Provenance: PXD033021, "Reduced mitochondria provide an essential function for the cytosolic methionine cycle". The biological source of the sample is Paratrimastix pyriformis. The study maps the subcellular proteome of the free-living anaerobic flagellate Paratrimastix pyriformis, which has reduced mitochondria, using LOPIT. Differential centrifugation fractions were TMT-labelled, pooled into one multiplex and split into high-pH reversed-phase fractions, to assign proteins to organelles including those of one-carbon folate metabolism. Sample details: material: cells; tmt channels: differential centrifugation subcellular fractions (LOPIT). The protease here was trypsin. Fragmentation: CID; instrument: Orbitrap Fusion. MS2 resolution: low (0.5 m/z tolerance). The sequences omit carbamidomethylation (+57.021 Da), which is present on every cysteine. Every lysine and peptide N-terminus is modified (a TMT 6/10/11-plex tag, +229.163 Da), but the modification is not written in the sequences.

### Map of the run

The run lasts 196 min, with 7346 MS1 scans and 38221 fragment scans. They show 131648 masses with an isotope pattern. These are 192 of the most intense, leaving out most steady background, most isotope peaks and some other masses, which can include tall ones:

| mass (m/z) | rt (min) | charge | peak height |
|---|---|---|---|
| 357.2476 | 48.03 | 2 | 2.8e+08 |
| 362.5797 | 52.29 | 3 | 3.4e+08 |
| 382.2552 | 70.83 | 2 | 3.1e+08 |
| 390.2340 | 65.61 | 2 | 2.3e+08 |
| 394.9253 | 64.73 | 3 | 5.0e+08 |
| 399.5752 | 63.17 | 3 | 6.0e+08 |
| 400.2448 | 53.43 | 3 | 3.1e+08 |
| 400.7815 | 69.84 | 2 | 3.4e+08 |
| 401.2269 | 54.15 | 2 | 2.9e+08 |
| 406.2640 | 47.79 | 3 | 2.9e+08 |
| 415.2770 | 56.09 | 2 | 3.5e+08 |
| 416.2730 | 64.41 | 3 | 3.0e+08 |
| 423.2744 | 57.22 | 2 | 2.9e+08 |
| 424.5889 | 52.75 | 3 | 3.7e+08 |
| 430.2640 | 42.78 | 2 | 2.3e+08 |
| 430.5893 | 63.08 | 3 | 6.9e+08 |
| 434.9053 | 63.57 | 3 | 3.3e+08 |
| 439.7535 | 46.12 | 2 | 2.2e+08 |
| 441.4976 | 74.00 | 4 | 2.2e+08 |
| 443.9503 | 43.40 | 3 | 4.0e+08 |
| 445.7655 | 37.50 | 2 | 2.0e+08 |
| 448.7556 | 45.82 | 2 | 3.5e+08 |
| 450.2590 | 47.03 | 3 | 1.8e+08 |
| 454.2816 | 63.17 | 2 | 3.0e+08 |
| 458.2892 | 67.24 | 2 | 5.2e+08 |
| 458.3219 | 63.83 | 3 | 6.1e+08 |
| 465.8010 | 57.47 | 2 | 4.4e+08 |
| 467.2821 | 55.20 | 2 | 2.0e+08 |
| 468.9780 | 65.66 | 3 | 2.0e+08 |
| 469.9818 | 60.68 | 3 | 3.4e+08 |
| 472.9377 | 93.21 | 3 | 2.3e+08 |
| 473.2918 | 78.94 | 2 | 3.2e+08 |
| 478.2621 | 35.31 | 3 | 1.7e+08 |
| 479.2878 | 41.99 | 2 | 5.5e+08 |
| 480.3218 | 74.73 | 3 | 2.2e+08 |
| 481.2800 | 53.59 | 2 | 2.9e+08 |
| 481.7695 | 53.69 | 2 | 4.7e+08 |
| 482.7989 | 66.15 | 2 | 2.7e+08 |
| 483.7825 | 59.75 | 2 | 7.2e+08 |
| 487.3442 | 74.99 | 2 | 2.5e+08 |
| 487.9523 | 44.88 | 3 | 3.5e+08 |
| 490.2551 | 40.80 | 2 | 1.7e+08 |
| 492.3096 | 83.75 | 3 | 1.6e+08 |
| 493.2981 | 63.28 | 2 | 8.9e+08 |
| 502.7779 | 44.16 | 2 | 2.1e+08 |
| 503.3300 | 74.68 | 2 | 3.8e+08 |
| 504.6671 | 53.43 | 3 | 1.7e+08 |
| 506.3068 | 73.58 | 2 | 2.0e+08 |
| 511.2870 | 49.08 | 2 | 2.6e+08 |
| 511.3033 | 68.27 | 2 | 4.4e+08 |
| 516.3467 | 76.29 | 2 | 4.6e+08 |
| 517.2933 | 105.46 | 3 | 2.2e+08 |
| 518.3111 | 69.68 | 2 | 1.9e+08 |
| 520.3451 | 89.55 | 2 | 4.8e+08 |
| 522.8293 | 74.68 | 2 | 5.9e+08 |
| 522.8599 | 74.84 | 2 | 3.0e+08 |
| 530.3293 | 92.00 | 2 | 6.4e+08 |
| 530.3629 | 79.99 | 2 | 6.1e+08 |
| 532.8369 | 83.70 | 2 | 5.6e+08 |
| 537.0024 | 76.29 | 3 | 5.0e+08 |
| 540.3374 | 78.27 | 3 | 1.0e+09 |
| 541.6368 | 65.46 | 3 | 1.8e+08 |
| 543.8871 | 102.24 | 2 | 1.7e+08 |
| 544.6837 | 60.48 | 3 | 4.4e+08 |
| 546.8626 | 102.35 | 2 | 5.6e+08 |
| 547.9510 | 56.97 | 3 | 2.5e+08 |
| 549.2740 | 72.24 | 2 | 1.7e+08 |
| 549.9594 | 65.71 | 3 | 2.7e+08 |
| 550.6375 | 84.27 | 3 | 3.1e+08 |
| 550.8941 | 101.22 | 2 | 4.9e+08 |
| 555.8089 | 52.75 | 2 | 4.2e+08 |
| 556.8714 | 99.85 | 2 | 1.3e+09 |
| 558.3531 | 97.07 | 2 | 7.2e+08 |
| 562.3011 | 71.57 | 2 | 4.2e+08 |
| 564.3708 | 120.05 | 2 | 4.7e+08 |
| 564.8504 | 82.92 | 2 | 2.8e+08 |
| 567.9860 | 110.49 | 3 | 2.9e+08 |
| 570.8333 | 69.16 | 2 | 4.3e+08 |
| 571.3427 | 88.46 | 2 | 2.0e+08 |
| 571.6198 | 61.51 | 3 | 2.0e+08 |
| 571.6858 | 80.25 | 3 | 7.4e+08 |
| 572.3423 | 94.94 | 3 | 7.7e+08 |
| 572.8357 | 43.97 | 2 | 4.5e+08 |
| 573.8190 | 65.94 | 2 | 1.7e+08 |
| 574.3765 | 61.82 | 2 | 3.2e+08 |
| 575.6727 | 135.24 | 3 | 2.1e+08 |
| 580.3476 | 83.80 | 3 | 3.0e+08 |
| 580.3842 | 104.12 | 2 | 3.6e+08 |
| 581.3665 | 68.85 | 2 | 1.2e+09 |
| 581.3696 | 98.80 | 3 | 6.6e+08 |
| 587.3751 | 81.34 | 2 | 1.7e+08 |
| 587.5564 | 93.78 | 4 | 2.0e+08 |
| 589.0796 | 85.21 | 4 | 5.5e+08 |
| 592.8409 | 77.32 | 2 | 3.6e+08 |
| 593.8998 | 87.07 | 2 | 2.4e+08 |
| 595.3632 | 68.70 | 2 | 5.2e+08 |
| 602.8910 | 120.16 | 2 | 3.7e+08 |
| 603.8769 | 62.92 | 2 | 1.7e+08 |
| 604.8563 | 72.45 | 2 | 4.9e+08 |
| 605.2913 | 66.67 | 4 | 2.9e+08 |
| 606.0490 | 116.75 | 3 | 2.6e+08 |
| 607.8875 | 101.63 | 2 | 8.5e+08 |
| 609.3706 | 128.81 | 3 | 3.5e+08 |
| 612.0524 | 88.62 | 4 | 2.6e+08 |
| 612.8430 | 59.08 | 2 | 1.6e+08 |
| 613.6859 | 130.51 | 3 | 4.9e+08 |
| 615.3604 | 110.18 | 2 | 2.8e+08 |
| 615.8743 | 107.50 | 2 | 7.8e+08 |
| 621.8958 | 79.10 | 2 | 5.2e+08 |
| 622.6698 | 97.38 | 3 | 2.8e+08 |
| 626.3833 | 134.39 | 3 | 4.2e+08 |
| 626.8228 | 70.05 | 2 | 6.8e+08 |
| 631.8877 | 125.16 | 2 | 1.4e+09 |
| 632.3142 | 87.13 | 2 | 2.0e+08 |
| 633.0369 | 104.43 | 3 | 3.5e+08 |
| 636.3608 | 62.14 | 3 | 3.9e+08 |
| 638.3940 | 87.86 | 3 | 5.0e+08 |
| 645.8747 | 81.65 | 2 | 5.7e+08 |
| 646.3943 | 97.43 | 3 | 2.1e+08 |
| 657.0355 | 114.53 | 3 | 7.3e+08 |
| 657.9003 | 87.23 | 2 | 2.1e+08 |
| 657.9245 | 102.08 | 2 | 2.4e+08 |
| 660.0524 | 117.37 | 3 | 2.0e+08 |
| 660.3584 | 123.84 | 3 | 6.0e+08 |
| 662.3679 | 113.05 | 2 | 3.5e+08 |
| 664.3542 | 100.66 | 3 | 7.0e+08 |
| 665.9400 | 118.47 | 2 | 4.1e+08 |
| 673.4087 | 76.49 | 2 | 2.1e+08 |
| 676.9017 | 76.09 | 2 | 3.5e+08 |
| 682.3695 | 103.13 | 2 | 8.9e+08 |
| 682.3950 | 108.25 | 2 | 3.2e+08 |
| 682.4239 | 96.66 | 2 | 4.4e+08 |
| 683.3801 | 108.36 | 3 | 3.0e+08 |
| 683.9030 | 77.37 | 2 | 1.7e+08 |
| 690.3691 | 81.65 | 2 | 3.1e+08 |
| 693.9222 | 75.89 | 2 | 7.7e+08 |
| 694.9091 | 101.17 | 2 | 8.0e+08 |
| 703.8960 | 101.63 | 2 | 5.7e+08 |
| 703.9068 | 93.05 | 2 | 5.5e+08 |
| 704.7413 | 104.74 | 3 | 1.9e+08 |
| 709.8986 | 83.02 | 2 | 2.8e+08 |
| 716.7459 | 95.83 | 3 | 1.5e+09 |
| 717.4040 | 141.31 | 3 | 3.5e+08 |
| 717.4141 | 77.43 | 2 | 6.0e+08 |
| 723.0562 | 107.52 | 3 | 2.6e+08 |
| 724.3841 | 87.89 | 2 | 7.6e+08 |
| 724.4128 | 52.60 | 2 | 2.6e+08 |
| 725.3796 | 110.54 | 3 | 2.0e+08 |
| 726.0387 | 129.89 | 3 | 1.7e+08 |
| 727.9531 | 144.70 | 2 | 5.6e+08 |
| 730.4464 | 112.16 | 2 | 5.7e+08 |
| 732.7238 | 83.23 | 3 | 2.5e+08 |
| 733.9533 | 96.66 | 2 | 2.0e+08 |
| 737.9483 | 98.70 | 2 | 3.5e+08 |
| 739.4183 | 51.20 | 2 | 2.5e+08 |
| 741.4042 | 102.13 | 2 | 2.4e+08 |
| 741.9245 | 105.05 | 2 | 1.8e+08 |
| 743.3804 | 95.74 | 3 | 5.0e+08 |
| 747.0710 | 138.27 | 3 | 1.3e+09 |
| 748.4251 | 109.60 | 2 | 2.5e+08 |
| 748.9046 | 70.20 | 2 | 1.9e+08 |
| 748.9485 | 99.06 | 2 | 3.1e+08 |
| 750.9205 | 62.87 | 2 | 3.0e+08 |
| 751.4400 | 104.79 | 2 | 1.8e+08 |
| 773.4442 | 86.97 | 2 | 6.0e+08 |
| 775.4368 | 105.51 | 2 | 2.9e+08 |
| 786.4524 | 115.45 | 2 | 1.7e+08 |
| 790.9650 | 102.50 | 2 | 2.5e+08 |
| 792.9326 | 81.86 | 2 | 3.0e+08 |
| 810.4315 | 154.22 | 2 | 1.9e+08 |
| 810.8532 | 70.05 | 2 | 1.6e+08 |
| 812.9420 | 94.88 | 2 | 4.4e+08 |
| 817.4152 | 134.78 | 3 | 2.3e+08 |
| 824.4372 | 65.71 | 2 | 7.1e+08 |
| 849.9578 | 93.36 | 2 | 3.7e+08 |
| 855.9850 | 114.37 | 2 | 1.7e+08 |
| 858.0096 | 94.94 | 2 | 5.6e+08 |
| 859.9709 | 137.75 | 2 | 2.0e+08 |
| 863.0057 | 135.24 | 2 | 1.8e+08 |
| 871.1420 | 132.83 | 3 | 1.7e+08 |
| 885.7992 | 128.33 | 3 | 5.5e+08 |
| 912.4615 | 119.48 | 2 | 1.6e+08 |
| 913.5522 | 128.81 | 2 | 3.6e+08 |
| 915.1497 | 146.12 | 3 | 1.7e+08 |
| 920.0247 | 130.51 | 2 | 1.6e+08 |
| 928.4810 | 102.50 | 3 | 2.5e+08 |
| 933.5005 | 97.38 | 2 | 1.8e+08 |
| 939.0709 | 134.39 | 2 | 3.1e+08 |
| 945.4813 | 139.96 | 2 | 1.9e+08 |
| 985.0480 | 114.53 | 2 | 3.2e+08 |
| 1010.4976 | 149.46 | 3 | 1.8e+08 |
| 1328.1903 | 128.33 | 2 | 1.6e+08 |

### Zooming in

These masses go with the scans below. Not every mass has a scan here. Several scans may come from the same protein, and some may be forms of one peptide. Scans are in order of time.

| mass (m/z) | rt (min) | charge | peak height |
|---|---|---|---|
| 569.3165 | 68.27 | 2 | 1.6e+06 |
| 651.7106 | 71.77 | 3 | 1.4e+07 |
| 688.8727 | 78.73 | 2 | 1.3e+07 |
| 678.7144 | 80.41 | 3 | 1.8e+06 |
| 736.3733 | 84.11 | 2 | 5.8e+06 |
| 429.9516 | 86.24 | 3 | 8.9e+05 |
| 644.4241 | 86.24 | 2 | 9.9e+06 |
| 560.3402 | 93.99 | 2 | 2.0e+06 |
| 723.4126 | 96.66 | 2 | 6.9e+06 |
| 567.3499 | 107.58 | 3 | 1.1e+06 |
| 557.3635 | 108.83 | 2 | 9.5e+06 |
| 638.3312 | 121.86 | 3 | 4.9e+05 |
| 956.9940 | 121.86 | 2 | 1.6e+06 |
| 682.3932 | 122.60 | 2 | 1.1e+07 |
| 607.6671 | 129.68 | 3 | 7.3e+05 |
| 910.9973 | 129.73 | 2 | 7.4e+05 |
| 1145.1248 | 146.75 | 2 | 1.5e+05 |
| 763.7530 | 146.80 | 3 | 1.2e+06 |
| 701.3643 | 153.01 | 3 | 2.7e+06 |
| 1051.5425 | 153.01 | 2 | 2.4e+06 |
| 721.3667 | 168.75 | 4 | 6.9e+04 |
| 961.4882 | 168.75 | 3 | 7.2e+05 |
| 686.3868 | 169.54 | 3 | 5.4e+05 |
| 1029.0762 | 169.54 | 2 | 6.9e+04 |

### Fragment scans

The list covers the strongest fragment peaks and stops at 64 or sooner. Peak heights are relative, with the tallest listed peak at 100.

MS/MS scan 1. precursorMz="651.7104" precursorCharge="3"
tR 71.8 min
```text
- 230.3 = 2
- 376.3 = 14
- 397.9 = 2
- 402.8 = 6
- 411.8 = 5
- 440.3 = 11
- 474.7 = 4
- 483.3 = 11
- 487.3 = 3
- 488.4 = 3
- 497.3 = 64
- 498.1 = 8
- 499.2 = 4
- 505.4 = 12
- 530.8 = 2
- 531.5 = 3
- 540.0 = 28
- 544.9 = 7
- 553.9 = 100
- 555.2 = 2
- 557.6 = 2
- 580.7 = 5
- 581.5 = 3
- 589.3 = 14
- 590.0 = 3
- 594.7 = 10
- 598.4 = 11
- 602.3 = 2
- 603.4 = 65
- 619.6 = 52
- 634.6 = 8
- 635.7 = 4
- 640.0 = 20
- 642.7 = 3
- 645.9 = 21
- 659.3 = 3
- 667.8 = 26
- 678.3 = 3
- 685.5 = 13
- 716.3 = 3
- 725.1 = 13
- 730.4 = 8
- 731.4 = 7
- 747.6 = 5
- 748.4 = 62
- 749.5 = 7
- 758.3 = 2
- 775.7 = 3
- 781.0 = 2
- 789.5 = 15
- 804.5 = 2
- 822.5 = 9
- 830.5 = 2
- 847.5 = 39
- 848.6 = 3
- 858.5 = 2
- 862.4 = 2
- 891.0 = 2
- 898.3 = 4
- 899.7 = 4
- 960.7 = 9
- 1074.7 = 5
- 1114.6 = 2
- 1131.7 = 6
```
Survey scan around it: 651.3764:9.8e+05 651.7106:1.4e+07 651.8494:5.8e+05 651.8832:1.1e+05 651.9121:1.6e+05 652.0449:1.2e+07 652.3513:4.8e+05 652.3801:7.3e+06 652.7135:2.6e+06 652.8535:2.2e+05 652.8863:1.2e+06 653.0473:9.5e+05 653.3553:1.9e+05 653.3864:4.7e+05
Possible sequences: {"GVIVSHGNLVENEK": "99%"}
Source protein: 6-deoxyerythronolide-B synthase EryA1 (PAPYR_2110, A0ABQ8UUU9)
What each peak is: y1+ at 376.3, b6++ at 411.8, b7++ at 440.3, y2-H2O+ at 487.3, b8++ at 497.3, y2+ at 505.4, b9++ at 553.9, b10-H2O++ or b10-NH3++ at 594.7, b4+ at 598.4, y3-NH3+ at 602.3, b10++ at 603.4, y3+ at 619.6, y9++ at 634.6, precursor-H2O+++ at 645.9, b11++ at 667.8, y10++ at 678.3, b5+ at 685.5, b12++ at 725.1, y4-H2O+ at 730.4, y4+ at 748.4, y4+ isotope at 749.5, b13++ at 789.5, b6-H2O+ at 804.5, b6+ at 822.5, y5+ at 847.5, y5+ isotope at 848.6, y6+ at 960.7, y7+ at 1074.7, y8-NH3+ at 1114.6, y8+ at 1131.7

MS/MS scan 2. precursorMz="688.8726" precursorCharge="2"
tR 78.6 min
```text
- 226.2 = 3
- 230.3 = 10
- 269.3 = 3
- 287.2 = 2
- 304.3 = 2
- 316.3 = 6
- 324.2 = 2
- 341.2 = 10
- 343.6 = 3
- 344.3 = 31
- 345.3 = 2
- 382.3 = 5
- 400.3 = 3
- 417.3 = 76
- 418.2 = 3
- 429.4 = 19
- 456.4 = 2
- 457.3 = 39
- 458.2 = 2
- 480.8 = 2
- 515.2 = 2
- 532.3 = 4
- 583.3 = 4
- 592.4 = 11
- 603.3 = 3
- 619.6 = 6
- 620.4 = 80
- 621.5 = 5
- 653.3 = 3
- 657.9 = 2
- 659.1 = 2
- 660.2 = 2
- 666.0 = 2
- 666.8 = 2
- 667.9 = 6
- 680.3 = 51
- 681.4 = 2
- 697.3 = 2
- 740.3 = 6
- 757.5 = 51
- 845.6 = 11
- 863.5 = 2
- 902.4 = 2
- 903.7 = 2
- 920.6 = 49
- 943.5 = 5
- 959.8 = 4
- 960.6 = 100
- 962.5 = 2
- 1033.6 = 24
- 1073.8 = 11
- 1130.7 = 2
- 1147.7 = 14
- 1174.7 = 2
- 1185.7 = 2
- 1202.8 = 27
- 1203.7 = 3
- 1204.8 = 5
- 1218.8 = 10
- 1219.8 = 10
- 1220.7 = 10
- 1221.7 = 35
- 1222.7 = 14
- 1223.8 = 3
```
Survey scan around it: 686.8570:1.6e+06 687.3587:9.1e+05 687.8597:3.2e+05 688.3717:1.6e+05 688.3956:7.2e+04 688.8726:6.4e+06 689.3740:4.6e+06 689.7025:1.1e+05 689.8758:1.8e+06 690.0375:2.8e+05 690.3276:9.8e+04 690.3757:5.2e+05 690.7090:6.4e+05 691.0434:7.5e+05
Possible sequences: {"NIYPQDLER": "99%"}
Source protein: 6-deoxyerythronolide-B synthase EryA1 (PAPYR_2110, A0ABQ8UUU9)
What each peak is: y2-NH3+ at 287.2, y2+ at 304.3, a1+ at 316.3, b1+ at 344.3, y3-NH3+ at 400.3, y3+ at 417.3, y3+ isotope at 418.2, a2+ at 429.4, b2+ at 457.3, b2+ isotope at 458.2, y4+ at 532.3, a3+ at 592.4, b3-NH3+ at 603.3, b3+ at 620.4, b3+ isotope at 621.5, precursor-H2O++ at 680.3, y6+ at 757.5, b5+ at 845.6, y7+ at 920.6, b6-NH3+ at 943.5, b6+ at 960.6, y8+ at 1033.6, b7+ at 1073.8, a8+ at 1174.7, b8-NH3+ at 1185.7, b8+ at 1202.8, b8+ isotope at 1203.7

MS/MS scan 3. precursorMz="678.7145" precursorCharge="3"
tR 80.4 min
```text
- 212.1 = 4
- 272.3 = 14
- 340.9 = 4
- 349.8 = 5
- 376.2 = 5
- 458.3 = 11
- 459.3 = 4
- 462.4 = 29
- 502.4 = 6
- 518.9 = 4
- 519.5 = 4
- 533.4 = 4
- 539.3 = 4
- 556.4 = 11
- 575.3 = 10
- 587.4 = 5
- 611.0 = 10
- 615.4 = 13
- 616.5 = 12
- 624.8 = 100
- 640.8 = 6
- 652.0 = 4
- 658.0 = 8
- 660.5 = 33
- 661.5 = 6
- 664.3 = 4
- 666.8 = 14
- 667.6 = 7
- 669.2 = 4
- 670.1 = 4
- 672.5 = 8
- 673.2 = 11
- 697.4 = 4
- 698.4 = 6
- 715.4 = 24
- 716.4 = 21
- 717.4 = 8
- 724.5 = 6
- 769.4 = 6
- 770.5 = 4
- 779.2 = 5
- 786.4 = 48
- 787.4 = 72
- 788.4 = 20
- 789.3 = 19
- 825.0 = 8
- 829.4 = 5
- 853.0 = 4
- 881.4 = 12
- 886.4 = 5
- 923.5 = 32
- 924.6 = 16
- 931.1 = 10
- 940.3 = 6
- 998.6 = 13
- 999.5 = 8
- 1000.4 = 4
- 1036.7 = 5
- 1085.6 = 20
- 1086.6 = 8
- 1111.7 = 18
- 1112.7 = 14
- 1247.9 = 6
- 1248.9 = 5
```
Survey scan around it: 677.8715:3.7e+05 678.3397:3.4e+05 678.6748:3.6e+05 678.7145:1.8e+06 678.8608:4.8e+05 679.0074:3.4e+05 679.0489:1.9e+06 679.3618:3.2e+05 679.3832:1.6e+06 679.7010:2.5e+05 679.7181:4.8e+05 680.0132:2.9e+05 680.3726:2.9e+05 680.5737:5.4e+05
Possible sequences: {"TNGLTAPNIHAQEALVR": "99%"}
Source protein: 6-deoxyerythronolide-B synthase EryA1 (PAPYR_2110, A0ABQ8UUU9)
What each peak is: y4+ at 458.3, y4+ isotope at 459.3, y8++ at 462.4, y9++ at 518.9, b9++ at 556.4, b4+ or y11-H2O++ at 615.4, b10++ or y11++ at 624.8, b11++ at 660.5, y6-H2O+ at 697.4, y6+ at 715.4, b12++ at 724.5, y7+ at 786.4, b6+ at 787.4, b6+ isotope at 788.4, b15++ at 881.4, y8+ at 923.5, y8+ isotope at 924.6, b8+ at 998.6, b8+ isotope at 999.5, y9+ at 1036.7, b9+ at 1111.7, b9+ isotope at 1112.7

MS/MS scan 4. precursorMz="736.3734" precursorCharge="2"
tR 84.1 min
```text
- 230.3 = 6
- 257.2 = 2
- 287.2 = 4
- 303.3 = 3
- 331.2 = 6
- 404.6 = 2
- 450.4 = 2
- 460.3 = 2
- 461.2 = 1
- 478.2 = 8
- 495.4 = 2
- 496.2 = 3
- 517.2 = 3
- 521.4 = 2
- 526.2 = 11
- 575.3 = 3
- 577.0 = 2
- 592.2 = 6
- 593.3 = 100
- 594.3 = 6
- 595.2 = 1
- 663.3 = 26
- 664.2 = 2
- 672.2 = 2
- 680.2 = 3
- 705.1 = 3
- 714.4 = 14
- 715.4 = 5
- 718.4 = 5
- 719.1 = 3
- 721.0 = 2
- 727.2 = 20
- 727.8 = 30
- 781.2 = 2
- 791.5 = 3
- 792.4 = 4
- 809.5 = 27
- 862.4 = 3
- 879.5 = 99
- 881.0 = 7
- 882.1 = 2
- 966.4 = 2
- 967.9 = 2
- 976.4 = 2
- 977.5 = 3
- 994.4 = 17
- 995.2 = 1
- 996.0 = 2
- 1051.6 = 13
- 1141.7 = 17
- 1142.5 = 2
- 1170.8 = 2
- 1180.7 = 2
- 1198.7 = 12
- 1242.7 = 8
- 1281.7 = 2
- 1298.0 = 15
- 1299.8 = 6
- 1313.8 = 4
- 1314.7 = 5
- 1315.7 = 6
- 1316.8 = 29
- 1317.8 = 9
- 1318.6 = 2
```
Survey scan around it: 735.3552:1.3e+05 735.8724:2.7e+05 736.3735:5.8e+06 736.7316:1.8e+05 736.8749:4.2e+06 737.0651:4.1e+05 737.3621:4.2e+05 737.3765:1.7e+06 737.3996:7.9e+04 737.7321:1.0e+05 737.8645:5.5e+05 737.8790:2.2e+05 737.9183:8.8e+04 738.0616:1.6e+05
Possible sequences: {"TFDSEANGFVR": "99%"}
Source protein: 6-deoxyerythronolide-B synthase EryA1 (PAPYR_2110, A0ABQ8UUU9)
What each peak is: a1+ at 303.3, b1+ at 331.2, a2+ at 450.4, y5+ at 592.2, b3+ at 593.3, b3+ isotope at 594.3, y6+ at 663.3, y6+ isotope at 664.2, b4+ at 680.2, precursor-H2O++ at 727.2, b5-H2O+ at 791.5, y7+ at 792.4, b5+ at 809.5, y8+ at 879.5, y9+ or b7+ at 994.4, b8+ at 1051.6, y10+ at 1141.7, y10+ isotope at 1142.5, b9+ at 1198.7

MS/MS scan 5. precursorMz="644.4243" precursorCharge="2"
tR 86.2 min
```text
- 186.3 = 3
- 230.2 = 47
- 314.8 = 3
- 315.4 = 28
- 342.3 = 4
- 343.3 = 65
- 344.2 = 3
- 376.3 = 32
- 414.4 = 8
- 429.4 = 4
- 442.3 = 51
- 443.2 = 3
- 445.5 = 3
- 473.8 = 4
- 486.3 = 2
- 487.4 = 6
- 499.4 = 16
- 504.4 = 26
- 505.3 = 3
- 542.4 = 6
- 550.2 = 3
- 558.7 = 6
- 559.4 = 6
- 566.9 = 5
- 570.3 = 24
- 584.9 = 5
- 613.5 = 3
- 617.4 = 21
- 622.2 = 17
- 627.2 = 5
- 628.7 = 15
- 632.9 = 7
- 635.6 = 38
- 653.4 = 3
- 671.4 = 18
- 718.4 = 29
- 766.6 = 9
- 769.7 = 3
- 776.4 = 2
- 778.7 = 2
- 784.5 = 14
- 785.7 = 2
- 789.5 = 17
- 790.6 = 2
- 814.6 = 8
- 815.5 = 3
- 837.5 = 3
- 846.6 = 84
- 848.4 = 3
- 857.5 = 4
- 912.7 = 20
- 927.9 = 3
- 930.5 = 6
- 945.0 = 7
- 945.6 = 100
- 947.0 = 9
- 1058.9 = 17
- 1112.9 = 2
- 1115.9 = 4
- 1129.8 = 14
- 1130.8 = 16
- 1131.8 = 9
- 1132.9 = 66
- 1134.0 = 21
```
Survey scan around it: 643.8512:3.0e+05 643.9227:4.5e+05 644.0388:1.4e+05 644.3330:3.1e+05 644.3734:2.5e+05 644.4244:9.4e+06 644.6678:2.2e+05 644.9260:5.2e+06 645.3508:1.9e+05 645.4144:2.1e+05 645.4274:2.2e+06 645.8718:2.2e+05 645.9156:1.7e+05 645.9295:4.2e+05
Possible sequences: {"IVGATLQK": "99%"}
Source protein: 6-deoxyerythronolide-B synthase EryA1 (PAPYR_2110, A0ABQ8UUU9)
What each peak is: b1+ at 343.3, y1+ at 376.3, a2+ at 414.4, b2+ at 442.3, b2+ isotope at 443.2, y2-H2O+ at 486.3, y2-NH3+ at 487.4, b3+ at 499.4, y2+ at 504.4, y2+ isotope at 505.3, a4+ at 542.4, b4+ at 570.3, y3+ at 617.4, precursor-H2O++ at 635.6, b5-H2O+ at 653.4, b5+ at 671.4, y4+ at 718.4, b6-H2O+ at 766.6, b6+ at 784.5, b6+ isotope at 785.7, y5+ at 789.5, y5+ isotope at 790.6, y6+ at 846.6, b7+ at 912.7, y7+ at 945.6

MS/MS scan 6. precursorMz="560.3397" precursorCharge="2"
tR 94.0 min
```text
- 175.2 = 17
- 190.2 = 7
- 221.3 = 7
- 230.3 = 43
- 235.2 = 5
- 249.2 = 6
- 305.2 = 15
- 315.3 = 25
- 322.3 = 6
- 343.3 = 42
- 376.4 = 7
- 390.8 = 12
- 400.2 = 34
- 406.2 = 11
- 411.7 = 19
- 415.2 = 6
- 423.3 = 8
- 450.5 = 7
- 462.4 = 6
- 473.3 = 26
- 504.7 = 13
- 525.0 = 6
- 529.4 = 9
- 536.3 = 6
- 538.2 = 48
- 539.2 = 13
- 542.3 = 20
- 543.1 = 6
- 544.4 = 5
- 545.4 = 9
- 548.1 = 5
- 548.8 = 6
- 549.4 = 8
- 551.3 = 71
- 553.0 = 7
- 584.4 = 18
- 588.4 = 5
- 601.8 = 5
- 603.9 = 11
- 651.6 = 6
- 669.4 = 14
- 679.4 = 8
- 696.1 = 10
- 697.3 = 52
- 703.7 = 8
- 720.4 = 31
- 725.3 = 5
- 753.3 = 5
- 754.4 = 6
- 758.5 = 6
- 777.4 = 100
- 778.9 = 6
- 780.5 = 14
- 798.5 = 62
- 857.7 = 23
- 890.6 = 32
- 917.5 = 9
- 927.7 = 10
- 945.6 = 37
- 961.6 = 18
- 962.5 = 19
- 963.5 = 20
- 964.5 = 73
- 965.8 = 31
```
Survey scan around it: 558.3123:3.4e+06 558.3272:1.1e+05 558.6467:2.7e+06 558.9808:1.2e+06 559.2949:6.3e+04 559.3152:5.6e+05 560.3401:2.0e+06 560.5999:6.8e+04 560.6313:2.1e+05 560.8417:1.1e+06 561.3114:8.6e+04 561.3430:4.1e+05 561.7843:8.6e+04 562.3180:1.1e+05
Possible sequences: {"LGPSITFR": "99%"}
Source protein: 6-deoxyerythronolide-B synthase EryA1 (PAPYR_2110, A0ABQ8UUU9)
What each peak is: y1+ at 175.2, y2-NH3+ at 305.2, a1+ at 315.3, y2+ at 322.3, b1+ at 343.3, b2+ at 400.2, y3-NH3+ at 406.2, y3+ at 423.3, y4+ at 536.3, precursor-H2O++ at 551.3, b4+ at 584.4, a5+ at 669.4, b5-H2O+ at 679.4, y6+ at 720.4, y7+ at 777.4, b6-H2O+ at 780.5, b6+ at 798.5, b7-H2O+ at 927.7, b7+ at 945.6

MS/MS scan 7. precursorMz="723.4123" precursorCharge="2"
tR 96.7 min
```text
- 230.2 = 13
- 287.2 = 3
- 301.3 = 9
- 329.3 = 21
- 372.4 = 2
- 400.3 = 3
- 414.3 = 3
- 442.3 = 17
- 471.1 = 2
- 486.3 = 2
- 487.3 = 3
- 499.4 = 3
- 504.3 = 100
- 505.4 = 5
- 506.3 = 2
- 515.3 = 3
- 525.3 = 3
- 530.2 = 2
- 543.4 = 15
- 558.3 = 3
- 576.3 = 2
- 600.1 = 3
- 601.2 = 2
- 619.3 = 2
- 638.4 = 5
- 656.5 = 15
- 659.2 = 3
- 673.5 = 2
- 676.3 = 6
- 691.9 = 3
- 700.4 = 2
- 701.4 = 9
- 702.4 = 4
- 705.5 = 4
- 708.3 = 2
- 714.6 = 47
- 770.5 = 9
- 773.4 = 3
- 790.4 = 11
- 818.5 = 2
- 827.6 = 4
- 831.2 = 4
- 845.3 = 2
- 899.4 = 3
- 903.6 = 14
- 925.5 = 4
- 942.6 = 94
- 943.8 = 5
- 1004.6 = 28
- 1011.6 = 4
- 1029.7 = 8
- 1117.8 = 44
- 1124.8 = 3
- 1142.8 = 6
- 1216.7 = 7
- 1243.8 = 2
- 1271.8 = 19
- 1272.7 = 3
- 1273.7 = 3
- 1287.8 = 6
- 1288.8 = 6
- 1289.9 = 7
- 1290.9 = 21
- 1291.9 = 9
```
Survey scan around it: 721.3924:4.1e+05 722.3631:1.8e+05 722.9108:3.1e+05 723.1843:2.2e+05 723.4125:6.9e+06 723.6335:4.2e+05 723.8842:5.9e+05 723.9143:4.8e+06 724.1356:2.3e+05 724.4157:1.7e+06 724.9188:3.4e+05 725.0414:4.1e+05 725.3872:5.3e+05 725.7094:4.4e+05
Possible sequences: {"VLTLNGDSLER": "99%"}
Source protein: 6-deoxyerythronolide-B synthase EryA1 (PAPYR_2110, A0ABQ8UUU9)
What each peak is: y2-NH3+ at 287.2, a1+ at 301.3, b1+ at 329.3, y3-NH3+ at 400.3, a2+ at 414.3, b2+ at 442.3, y4-H2O+ at 486.3, y4-NH3+ at 487.3, y4+ at 504.3, y4+ isotope at 505.4, a3+ at 515.3, b3-H2O+ at 525.3, b3+ at 543.4, y5+ at 619.3, b4-H2O+ at 638.4, b4+ at 656.5, y6+ at 676.3, precursor-H2O++ at 714.6, b5+ at 770.5, y7-NH3+ at 773.4, y7+ at 790.4, b6+ at 827.6, y8+ at 903.6, b7-NH3+ at 925.5, b7+ at 942.6, y9+ at 1004.6, b8-H2O+ at 1011.6, b8+ at 1029.7, y10+ at 1117.8, b9-H2O+ at 1124.8, b9+ at 1142.8, b10+ at 1271.8, b10+ isotope at 1272.7

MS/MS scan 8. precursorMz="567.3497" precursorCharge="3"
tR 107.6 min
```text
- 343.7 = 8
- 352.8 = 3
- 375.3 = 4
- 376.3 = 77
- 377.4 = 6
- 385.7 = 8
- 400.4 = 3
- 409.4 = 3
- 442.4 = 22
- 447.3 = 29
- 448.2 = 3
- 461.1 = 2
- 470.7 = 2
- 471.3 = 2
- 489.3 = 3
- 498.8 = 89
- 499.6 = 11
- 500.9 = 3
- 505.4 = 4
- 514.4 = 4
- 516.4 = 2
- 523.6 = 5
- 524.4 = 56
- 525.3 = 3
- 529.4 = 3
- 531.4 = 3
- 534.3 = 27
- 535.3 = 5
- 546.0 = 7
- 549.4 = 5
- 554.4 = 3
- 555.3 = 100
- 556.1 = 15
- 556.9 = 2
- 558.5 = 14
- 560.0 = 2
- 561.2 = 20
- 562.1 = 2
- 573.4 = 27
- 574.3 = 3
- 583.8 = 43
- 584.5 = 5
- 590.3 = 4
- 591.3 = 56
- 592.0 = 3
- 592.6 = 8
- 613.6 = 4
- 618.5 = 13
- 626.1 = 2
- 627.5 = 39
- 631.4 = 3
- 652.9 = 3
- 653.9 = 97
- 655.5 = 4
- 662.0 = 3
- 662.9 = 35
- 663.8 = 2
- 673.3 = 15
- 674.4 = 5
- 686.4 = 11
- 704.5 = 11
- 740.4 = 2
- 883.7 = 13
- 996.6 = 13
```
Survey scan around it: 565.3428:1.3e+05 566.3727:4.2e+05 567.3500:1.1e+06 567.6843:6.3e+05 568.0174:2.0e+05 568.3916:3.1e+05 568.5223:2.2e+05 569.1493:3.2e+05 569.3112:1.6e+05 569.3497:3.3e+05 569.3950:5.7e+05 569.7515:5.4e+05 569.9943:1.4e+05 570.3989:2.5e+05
Possible sequences: {"ATEAAPLLLGSAK": "99%"}
Source protein: 6-deoxyerythronolide-B synthase EryA1 (PAPYR_2110, A0ABQ8UUU9)
What each peak is: y1+ at 376.3, y1+ isotope at 377.4, y6++ at 409.4, b7++ at 442.4, y2+ at 447.3, y2+ isotope at 448.2, b8++ at 498.8, y3-H2O+ at 516.4, b3+ at 531.4, y3+ at 534.3, y3+ isotope at 535.3, b9++ at 555.3, y4-H2O+ at 573.4, y4-H2O+ isotope at 574.3, b10++ at 583.8, y4+ at 591.3, b11-H2O++ at 618.5, b11++ at 627.5, b12-H2O++ at 653.9, b12++ at 662.9, b5+ at 673.3, b5+ isotope at 674.4, y5-H2O+ at 686.4, y5+ at 704.5, b7+ at 883.7, b8+ at 996.6

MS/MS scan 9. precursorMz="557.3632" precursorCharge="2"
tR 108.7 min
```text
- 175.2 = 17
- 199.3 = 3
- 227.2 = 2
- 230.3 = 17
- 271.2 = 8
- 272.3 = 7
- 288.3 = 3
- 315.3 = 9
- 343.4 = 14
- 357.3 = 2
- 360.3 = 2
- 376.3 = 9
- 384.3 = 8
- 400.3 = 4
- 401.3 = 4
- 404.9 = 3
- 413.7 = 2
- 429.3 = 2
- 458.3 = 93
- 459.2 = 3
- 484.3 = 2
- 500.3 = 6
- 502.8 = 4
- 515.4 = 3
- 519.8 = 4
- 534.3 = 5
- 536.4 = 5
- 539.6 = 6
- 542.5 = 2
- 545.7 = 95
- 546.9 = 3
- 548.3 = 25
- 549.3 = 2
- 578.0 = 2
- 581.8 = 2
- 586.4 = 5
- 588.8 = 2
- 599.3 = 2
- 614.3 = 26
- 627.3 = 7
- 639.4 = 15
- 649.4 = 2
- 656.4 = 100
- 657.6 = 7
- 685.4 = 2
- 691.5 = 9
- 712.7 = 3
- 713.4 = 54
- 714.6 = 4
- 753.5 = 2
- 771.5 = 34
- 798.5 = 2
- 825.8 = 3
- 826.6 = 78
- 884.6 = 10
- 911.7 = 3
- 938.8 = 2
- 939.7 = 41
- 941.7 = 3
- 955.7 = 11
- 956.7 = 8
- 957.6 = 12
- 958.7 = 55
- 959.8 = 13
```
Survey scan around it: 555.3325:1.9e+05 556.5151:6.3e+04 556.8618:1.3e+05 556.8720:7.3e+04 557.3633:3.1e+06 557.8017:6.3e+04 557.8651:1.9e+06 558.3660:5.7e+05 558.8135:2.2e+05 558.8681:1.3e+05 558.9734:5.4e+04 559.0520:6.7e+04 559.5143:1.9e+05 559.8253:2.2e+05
Possible sequences: {"LDGVVLIR": "99%"}
Source protein: 6-deoxyerythronolide-B synthase EryA1 (PAPYR_2110, A0ABQ8UUU9)
What each peak is: y1+ at 175.2, y2-NH3+ at 271.2, y2+ at 288.3, a1+ at 315.3, b1+ at 343.4, y3-NH3+ at 384.3, y3+ at 401.3, b2+ at 458.3, b2+ isotope at 459.2, b3+ at 515.4, precursor-H2O++ at 548.3, b4+ at 614.3, y6-NH3+ at 639.4, y6+ at 656.4, y6+ isotope at 657.6, b5+ at 713.4, b5+ isotope at 714.6, y7-H2O+ at 753.5, y7+ at 771.5, b6+ at 826.6, a7+ at 911.7, b7+ at 939.7

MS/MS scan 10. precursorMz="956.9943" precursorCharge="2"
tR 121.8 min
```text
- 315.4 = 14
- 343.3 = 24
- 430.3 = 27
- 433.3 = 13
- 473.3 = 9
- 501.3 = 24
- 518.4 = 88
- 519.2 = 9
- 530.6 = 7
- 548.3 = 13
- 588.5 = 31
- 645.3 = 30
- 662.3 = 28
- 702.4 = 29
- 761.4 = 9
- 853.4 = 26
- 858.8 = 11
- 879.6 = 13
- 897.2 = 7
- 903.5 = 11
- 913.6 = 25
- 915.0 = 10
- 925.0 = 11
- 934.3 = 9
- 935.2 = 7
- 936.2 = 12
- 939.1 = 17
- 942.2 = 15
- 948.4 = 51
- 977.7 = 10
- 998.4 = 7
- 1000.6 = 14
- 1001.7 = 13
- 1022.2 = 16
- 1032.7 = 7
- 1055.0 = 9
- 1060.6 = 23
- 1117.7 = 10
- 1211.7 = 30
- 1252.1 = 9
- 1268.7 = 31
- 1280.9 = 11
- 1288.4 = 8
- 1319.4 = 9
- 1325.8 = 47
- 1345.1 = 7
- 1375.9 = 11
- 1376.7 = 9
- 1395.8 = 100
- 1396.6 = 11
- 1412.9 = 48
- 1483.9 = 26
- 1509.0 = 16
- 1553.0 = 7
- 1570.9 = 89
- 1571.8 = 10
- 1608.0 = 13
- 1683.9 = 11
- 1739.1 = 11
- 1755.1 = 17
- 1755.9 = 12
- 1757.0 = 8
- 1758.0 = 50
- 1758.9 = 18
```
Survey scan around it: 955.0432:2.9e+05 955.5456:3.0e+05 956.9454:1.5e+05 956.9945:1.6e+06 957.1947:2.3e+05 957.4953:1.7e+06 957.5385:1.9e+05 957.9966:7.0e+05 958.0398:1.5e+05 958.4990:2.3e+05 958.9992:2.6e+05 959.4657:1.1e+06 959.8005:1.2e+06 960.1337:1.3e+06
Possible sequences: {"ISASGGPNFGYDLVMR": "99%"}
Source protein: 6-deoxyerythronolide-B synthase EryA1 (PAPYR_2110, A0ABQ8UUU9)
What each peak is: a1+ at 315.4, b1+ at 343.3, b2+ at 430.3, a3+ at 473.3, y4+ at 518.4, y4+ isotope at 519.2, b4+ at 588.5, b5+ at 645.3, b6+ at 702.4, y7+ at 853.4, b8+ at 913.6, precursor-H2O++ at 948.4, y8+ at 1000.6, a9+ at 1032.7, b9+ at 1060.6, b10+ at 1117.7, y10+ at 1211.7, y11+ at 1268.7, b11+ at 1280.9, y12+ at 1325.8, b12+ at 1395.8, b12+ isotope at 1396.6, y13+ at 1412.9, y14+ at 1483.9, b13+ at 1509.0, y15-H2O+ at 1553.0, y15+ at 1570.9, y15+ isotope at 1571.8, b14+ at 1608.0, b15+ at 1739.1

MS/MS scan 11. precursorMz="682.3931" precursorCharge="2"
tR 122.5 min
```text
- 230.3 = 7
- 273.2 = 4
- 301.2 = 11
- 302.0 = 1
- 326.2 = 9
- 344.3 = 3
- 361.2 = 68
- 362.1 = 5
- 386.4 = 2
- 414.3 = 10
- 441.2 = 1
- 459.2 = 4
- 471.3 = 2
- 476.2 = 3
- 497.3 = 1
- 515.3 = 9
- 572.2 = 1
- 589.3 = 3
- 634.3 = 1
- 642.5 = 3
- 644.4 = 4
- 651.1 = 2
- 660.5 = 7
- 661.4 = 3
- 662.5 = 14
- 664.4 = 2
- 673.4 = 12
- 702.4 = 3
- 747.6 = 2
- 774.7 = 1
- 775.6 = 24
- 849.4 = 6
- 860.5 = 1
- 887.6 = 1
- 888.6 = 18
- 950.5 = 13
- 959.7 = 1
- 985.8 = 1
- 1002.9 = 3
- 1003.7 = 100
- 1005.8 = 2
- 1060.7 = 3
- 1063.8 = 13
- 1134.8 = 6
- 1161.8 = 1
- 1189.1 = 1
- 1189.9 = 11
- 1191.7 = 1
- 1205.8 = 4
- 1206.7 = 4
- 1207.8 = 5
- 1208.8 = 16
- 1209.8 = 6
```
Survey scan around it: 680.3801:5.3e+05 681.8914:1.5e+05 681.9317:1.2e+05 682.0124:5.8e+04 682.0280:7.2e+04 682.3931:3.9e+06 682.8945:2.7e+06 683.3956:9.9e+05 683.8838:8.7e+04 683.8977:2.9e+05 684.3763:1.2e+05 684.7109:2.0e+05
Possible sequences: {"ALTFLIDGER": "99%"}
Source protein: 6-deoxyerythronolide-B synthase EryA1 (PAPYR_2110, A0ABQ8UUU9)
What each peak is: a1+ at 273.2, b1+ at 301.2, y3-NH3+ at 344.3, y3+ at 361.2, y3+ isotope at 362.1, a2+ at 386.4, b2+ at 414.3, y4-NH3+ at 459.2, y4+ at 476.2, b3+ at 515.3, y5+ at 589.3, b4-H2O+ at 644.4, b4+ at 662.5, precursor-H2O++ at 673.4, y6+ at 702.4, b5+ at 775.6, y7+ at 849.4, b6+ at 888.6, y8+ at 950.5, b7+ at 1003.7, b8+ at 1060.7, y9+ at 1063.8, b9+ at 1189.9

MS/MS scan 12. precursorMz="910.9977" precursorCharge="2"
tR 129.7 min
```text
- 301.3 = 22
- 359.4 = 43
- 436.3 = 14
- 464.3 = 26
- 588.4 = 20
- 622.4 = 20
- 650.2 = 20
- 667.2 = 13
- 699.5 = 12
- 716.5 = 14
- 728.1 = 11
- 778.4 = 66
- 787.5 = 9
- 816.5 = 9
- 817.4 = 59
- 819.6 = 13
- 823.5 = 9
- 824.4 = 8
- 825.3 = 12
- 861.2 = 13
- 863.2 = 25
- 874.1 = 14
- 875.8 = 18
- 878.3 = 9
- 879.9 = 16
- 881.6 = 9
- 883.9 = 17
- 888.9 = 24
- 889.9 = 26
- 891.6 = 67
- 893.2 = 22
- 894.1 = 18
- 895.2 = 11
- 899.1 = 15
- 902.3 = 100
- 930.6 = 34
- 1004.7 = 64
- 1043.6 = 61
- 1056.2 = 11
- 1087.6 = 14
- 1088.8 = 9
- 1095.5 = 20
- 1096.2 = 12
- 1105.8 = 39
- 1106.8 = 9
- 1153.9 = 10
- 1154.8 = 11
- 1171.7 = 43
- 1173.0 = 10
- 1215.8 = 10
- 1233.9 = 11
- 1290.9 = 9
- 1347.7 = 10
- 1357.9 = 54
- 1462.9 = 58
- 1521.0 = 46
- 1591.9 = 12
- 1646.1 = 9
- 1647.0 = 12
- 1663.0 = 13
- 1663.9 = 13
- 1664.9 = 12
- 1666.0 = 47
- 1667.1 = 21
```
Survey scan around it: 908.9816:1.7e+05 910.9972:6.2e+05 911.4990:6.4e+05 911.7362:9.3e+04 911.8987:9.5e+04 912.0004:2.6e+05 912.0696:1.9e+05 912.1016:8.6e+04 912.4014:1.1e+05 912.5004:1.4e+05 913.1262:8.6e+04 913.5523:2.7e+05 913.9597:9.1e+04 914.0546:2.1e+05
Possible sequences: {"AYWQLLTQGGDAIR": "99%"}
Source protein: 6-deoxyerythronolide-B synthase EryA1 (PAPYR_2110, A0ABQ8UUU9)
What each peak is: b1+ at 301.3, y3+ at 359.4, a2+ at 436.3, b2+ at 464.3, y6+ at 588.4, a3+ at 622.4, y7+ at 716.5, b4+ at 778.4, y8+ at 817.4, b5+ at 891.6, precursor-H2O++ at 902.3, y9+ at 930.6, b6+ at 1004.7, y10+ at 1043.6, b7-H2O+ at 1087.6, b7+ at 1105.8, b7+ isotope at 1106.8, y11+ at 1171.7, b8-H2O+ at 1215.8, b8+ at 1233.9, b9+ at 1290.9, b10+ at 1347.7, y12+ at 1357.9, b11+ at 1462.9, y13+ at 1521.0, b13+ at 1647.0

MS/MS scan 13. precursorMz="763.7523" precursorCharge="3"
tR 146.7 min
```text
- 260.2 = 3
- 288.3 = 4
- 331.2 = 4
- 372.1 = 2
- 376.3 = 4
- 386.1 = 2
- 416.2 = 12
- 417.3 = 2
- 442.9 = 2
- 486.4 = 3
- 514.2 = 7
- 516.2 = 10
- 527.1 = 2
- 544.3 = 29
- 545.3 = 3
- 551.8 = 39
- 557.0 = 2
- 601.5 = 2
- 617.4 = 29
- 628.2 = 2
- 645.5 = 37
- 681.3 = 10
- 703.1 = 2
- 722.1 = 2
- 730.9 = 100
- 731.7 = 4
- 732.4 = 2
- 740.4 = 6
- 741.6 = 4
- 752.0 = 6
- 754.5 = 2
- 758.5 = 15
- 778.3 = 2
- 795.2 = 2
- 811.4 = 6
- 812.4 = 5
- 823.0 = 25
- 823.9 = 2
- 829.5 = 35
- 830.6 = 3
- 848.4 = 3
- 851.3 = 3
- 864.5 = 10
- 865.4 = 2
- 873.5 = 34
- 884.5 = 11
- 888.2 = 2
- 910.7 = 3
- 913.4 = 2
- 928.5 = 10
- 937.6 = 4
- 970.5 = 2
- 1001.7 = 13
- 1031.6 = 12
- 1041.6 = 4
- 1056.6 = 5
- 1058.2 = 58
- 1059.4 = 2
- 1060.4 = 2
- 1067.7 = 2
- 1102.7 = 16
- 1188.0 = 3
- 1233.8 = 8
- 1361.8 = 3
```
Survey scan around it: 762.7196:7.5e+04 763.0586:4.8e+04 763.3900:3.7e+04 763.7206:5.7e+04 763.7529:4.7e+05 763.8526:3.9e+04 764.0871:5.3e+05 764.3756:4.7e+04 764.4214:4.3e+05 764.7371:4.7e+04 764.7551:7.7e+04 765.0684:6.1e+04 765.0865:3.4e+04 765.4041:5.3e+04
Possible sequences: {"VGQPCLFAMQVALTQQLR": "99%"}
Source protein: 6-deoxyerythronolide-B synthase EryA1 (PAPYR_2110, A0ABQ8UUU9)
What each peak is: y2+ at 288.3, y3+ at 416.2, y3+ isotope at 417.3, a3+ at 486.4, b3+ at 514.2, b7++ at 516.2, y4+ at 544.3, y4+ isotope at 545.3, b8++ at 551.8, b9++ at 617.4, y5+ at 645.5, b10++ at 681.3, b11++ at 730.9, y6-H2O+ at 740.4, b5-NH3+ at 754.5, y6+ at 758.5, y7-H2O+ at 811.4, b13++ at 823.0, y7+ at 829.5, y7+ isotope at 830.6, b14-H2O++ at 864.5, b14++ at 873.5, b6+ at 884.5, y8+ at 928.5, b15++ at 937.6, b16++ at 1001.7, b7+ at 1031.6, y9+ at 1056.6, b17++ at 1058.2, b8+ at 1102.7, b9+ at 1233.8, b10+ at 1361.8

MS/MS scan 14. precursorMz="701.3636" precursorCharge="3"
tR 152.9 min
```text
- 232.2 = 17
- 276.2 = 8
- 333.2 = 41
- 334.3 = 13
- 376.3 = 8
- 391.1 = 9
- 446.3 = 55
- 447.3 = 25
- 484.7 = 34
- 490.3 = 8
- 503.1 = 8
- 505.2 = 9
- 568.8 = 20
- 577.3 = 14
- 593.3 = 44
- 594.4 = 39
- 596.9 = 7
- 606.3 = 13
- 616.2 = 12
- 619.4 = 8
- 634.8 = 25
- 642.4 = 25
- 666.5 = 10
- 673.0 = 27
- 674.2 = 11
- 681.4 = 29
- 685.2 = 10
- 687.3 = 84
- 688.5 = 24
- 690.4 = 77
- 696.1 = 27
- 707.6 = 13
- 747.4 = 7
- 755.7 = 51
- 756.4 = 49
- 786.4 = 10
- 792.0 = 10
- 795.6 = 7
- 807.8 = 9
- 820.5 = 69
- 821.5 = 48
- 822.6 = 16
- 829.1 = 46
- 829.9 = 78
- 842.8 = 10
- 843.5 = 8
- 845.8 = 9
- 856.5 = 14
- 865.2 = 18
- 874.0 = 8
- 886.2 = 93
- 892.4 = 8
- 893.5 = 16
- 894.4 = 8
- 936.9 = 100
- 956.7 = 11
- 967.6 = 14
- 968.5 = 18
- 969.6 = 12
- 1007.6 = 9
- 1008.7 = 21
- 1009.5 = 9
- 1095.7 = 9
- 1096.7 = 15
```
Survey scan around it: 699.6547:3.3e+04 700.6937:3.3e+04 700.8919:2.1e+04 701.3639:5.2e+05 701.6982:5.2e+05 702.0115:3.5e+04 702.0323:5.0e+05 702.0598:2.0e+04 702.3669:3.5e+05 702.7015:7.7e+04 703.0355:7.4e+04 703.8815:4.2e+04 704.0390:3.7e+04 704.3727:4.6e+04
Possible sequences: {"TGDLGFFQDGELFITGR": "99%"}
Source protein: 6-deoxyerythronolide-B synthase EryA1 (PAPYR_2110, A0ABQ8UUU9)
What each peak is: y2+ at 232.2, y3+ at 333.2, y4+ at 446.3, y5+ at 593.3, b9-H2O++ at 596.9, b9++ at 606.3, b4+ at 616.2, b12++ at 755.7, b6+ at 820.5, b13++ at 829.1, y8+ at 892.4, b7+ at 967.6, y9+ at 1007.6, b8+ at 1095.7

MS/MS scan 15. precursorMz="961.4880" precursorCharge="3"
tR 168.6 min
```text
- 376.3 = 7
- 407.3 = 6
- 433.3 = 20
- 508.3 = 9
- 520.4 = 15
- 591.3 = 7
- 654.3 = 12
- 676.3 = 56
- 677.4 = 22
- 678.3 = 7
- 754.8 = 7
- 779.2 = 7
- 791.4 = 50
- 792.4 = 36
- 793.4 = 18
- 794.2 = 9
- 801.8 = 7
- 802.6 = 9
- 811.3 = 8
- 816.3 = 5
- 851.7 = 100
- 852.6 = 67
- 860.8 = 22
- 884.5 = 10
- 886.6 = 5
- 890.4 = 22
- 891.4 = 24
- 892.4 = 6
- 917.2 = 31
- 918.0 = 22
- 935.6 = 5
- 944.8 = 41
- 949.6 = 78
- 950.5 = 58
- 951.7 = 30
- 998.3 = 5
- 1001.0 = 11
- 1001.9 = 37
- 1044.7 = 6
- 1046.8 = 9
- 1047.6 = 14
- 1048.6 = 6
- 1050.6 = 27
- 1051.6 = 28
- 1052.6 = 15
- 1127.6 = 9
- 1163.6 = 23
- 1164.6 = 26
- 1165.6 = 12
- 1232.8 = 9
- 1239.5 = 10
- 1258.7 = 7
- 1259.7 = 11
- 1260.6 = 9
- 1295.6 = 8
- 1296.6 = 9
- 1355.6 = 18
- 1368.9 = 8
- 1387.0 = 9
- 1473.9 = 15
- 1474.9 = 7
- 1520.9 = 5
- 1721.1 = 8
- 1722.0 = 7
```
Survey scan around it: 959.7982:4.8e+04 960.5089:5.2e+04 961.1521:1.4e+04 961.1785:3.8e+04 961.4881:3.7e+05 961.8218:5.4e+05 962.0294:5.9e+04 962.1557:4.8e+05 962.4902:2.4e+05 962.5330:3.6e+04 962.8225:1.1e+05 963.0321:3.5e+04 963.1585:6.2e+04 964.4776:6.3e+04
Possible sequences: {"FLMTAGVPWGTETVLCVDPATMTR": "90%"}
Source protein: 6-deoxyerythronolide-B synthase EryA1 (PAPYR_2110, A0ABQ8UUU9)
What each peak is: y3+ at 407.3, y4+ at 508.3, y6+ at 676.3, y6+ isotope at 677.4, y7+ at 791.4, b13-H2O++ at 801.8, b14-H2O++ at 851.7, b14++ at 860.8, y8+ at 890.4, b15++ at 917.2, b7+ at 949.6, b7+ isotope at 950.5, b17++ at 1046.8, y9+ at 1050.6, y10+ at 1163.6, b9+ at 1232.8, b22-H2O++ or b22-NH3++ at 1295.6

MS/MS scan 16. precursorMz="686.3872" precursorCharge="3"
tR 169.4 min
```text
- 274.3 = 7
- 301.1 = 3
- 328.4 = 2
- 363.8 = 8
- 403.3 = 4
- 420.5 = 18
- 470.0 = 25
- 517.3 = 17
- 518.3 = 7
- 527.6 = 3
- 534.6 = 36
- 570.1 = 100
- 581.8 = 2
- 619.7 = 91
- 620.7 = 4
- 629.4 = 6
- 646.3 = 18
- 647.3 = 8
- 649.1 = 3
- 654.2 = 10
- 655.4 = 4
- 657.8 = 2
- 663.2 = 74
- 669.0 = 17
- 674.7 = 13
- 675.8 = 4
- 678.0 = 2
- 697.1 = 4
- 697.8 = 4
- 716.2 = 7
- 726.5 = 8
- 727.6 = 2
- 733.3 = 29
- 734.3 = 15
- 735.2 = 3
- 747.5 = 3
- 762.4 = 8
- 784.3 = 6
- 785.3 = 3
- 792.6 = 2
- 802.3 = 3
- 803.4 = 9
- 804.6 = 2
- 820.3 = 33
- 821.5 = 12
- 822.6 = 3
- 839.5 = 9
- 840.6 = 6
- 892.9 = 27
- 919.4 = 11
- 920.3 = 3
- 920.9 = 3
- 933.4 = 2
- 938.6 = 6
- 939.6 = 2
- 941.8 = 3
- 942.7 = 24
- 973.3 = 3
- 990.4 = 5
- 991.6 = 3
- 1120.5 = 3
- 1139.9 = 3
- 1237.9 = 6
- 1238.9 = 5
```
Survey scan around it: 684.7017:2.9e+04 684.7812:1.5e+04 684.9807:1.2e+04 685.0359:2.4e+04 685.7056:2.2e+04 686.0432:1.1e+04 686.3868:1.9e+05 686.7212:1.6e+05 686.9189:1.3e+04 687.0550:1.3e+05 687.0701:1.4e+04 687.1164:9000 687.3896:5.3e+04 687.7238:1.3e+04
Possible sequences: {"ALIQAIVEAVSSENEVR": "99%"}
Source protein: 6-deoxyerythronolide-B synthase EryA1 (PAPYR_2110, A0ABQ8UUU9)
What each peak is: b5++ at 363.8, y3+ at 403.3, b6++ at 420.5, b7++ at 470.0, y4+ at 517.3, y4+ isotope at 518.3, b8++ at 534.6, b9++ at 570.1, b10++ at 619.7, y5+ at 646.3, y5+ isotope at 647.3, b11++ at 663.2, b5+ at 726.5, b5+ isotope at 727.6, y6+ at 733.3, y6+ isotope at 734.3, y7-H2O+ at 802.3, y7-NH3+ at 803.4, y7-NH3+ isotope at 804.6, y7+ at 820.3, b6+ at 839.5, b6+ isotope at 840.6, b15++ at 892.9, y8+ at 919.4, y8+ isotope at 920.3, b7+ at 938.6, b7+ isotope at 939.6, y9+ at 990.4, y9+ isotope at 991.6

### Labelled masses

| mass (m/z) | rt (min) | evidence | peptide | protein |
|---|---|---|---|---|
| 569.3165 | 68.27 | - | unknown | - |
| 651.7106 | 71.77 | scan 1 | GVIVSHGNLVENEK | 6-deoxyerythronolide-B synthase EryA1 (A0ABQ8UUU9) |
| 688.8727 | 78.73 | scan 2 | NIYPQDLER | 6-deoxyerythronolide-B synthase EryA1 (A0ABQ8UUU9) |
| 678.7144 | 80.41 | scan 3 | TNGLTAPNIHAQEALVR | 6-deoxyerythronolide-B synthase EryA1 (A0ABQ8UUU9) |
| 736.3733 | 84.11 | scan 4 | TFDSEANGFVR | 6-deoxyerythronolide-B synthase EryA1 (A0ABQ8UUU9) |
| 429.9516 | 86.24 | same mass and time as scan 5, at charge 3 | IVGATLQK | 6-deoxyerythronolide-B synthase EryA1 (A0ABQ8UUU9) |
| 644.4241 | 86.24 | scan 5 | IVGATLQK | 6-deoxyerythronolide-B synthase EryA1 (A0ABQ8UUU9) |
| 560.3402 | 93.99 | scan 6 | LGPSITFR | 6-deoxyerythronolide-B synthase EryA1 (A0ABQ8UUU9) |
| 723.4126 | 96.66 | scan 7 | VLTLNGDSLER | 6-deoxyerythronolide-B synthase EryA1 (A0ABQ8UUU9) |
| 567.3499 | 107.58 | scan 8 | ATEAAPLLLGSAK | 6-deoxyerythronolide-B synthase EryA1 (A0ABQ8UUU9) |
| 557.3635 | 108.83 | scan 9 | LDGVVLIR | 6-deoxyerythronolide-B synthase EryA1 (A0ABQ8UUU9) |
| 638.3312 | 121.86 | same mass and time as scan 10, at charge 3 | ISASGGPNFGYDLVMR | 6-deoxyerythronolide-B synthase EryA1 (A0ABQ8UUU9) |
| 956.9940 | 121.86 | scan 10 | ISASGGPNFGYDLVMR | 6-deoxyerythronolide-B synthase EryA1 (A0ABQ8UUU9) |
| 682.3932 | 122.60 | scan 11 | ALTFLIDGER | 6-deoxyerythronolide-B synthase EryA1 (A0ABQ8UUU9) |
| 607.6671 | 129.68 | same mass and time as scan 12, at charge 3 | AYWQLLTQGGDAIR | 6-deoxyerythronolide-B synthase EryA1 (A0ABQ8UUU9) |
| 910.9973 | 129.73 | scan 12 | AYWQLLTQGGDAIR | 6-deoxyerythronolide-B synthase EryA1 (A0ABQ8UUU9) |
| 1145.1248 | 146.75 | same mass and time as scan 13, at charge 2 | VGQPCLFAMQVALTQQLR | 6-deoxyerythronolide-B synthase EryA1 (A0ABQ8UUU9) |
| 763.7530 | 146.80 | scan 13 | VGQPCLFAMQVALTQQLR | 6-deoxyerythronolide-B synthase EryA1 (A0ABQ8UUU9) |
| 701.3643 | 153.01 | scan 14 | TGDLGFFQDGELFITGR | 6-deoxyerythronolide-B synthase EryA1 (A0ABQ8UUU9) |
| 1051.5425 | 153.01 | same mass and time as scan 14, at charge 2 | TGDLGFFQDGELFITGR | 6-deoxyerythronolide-B synthase EryA1 (A0ABQ8UUU9) |
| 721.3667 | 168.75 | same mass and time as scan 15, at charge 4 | FLMTAGVPWGTETVLCVDPATMTR | 6-deoxyerythronolide-B synthase EryA1 (A0ABQ8UUU9) |
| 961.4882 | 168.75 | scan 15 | FLMTAGVPWGTETVLCVDPATMTR | 6-deoxyerythronolide-B synthase EryA1 (A0ABQ8UUU9) |
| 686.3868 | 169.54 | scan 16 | ALIQAIVEAVSSENEVR | 6-deoxyerythronolide-B synthase EryA1 (A0ABQ8UUU9) |
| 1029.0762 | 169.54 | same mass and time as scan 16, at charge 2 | ALIQAIVEAVSSENEVR | 6-deoxyerythronolide-B synthase EryA1 (A0ABQ8UUU9) |

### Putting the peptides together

- Scans 1, 2, 3, 4, 5, 6, 7, 8, 9, 10, 11, 12, 13, 14, 15 and 16: 16 peptides of 6-deoxyerythronolide-B synthase EryA1 (PAPYR_2110, A0ABQ8UUU9). These scans cover residues 38-55, 63-70, 197-210, 274-289, 360-370, 389-412, 449-465, 476-484, 529-553, 757-770, 1045-1055, 1092-1108, 1163-1175 and 1449-1466 of its 6229 residues.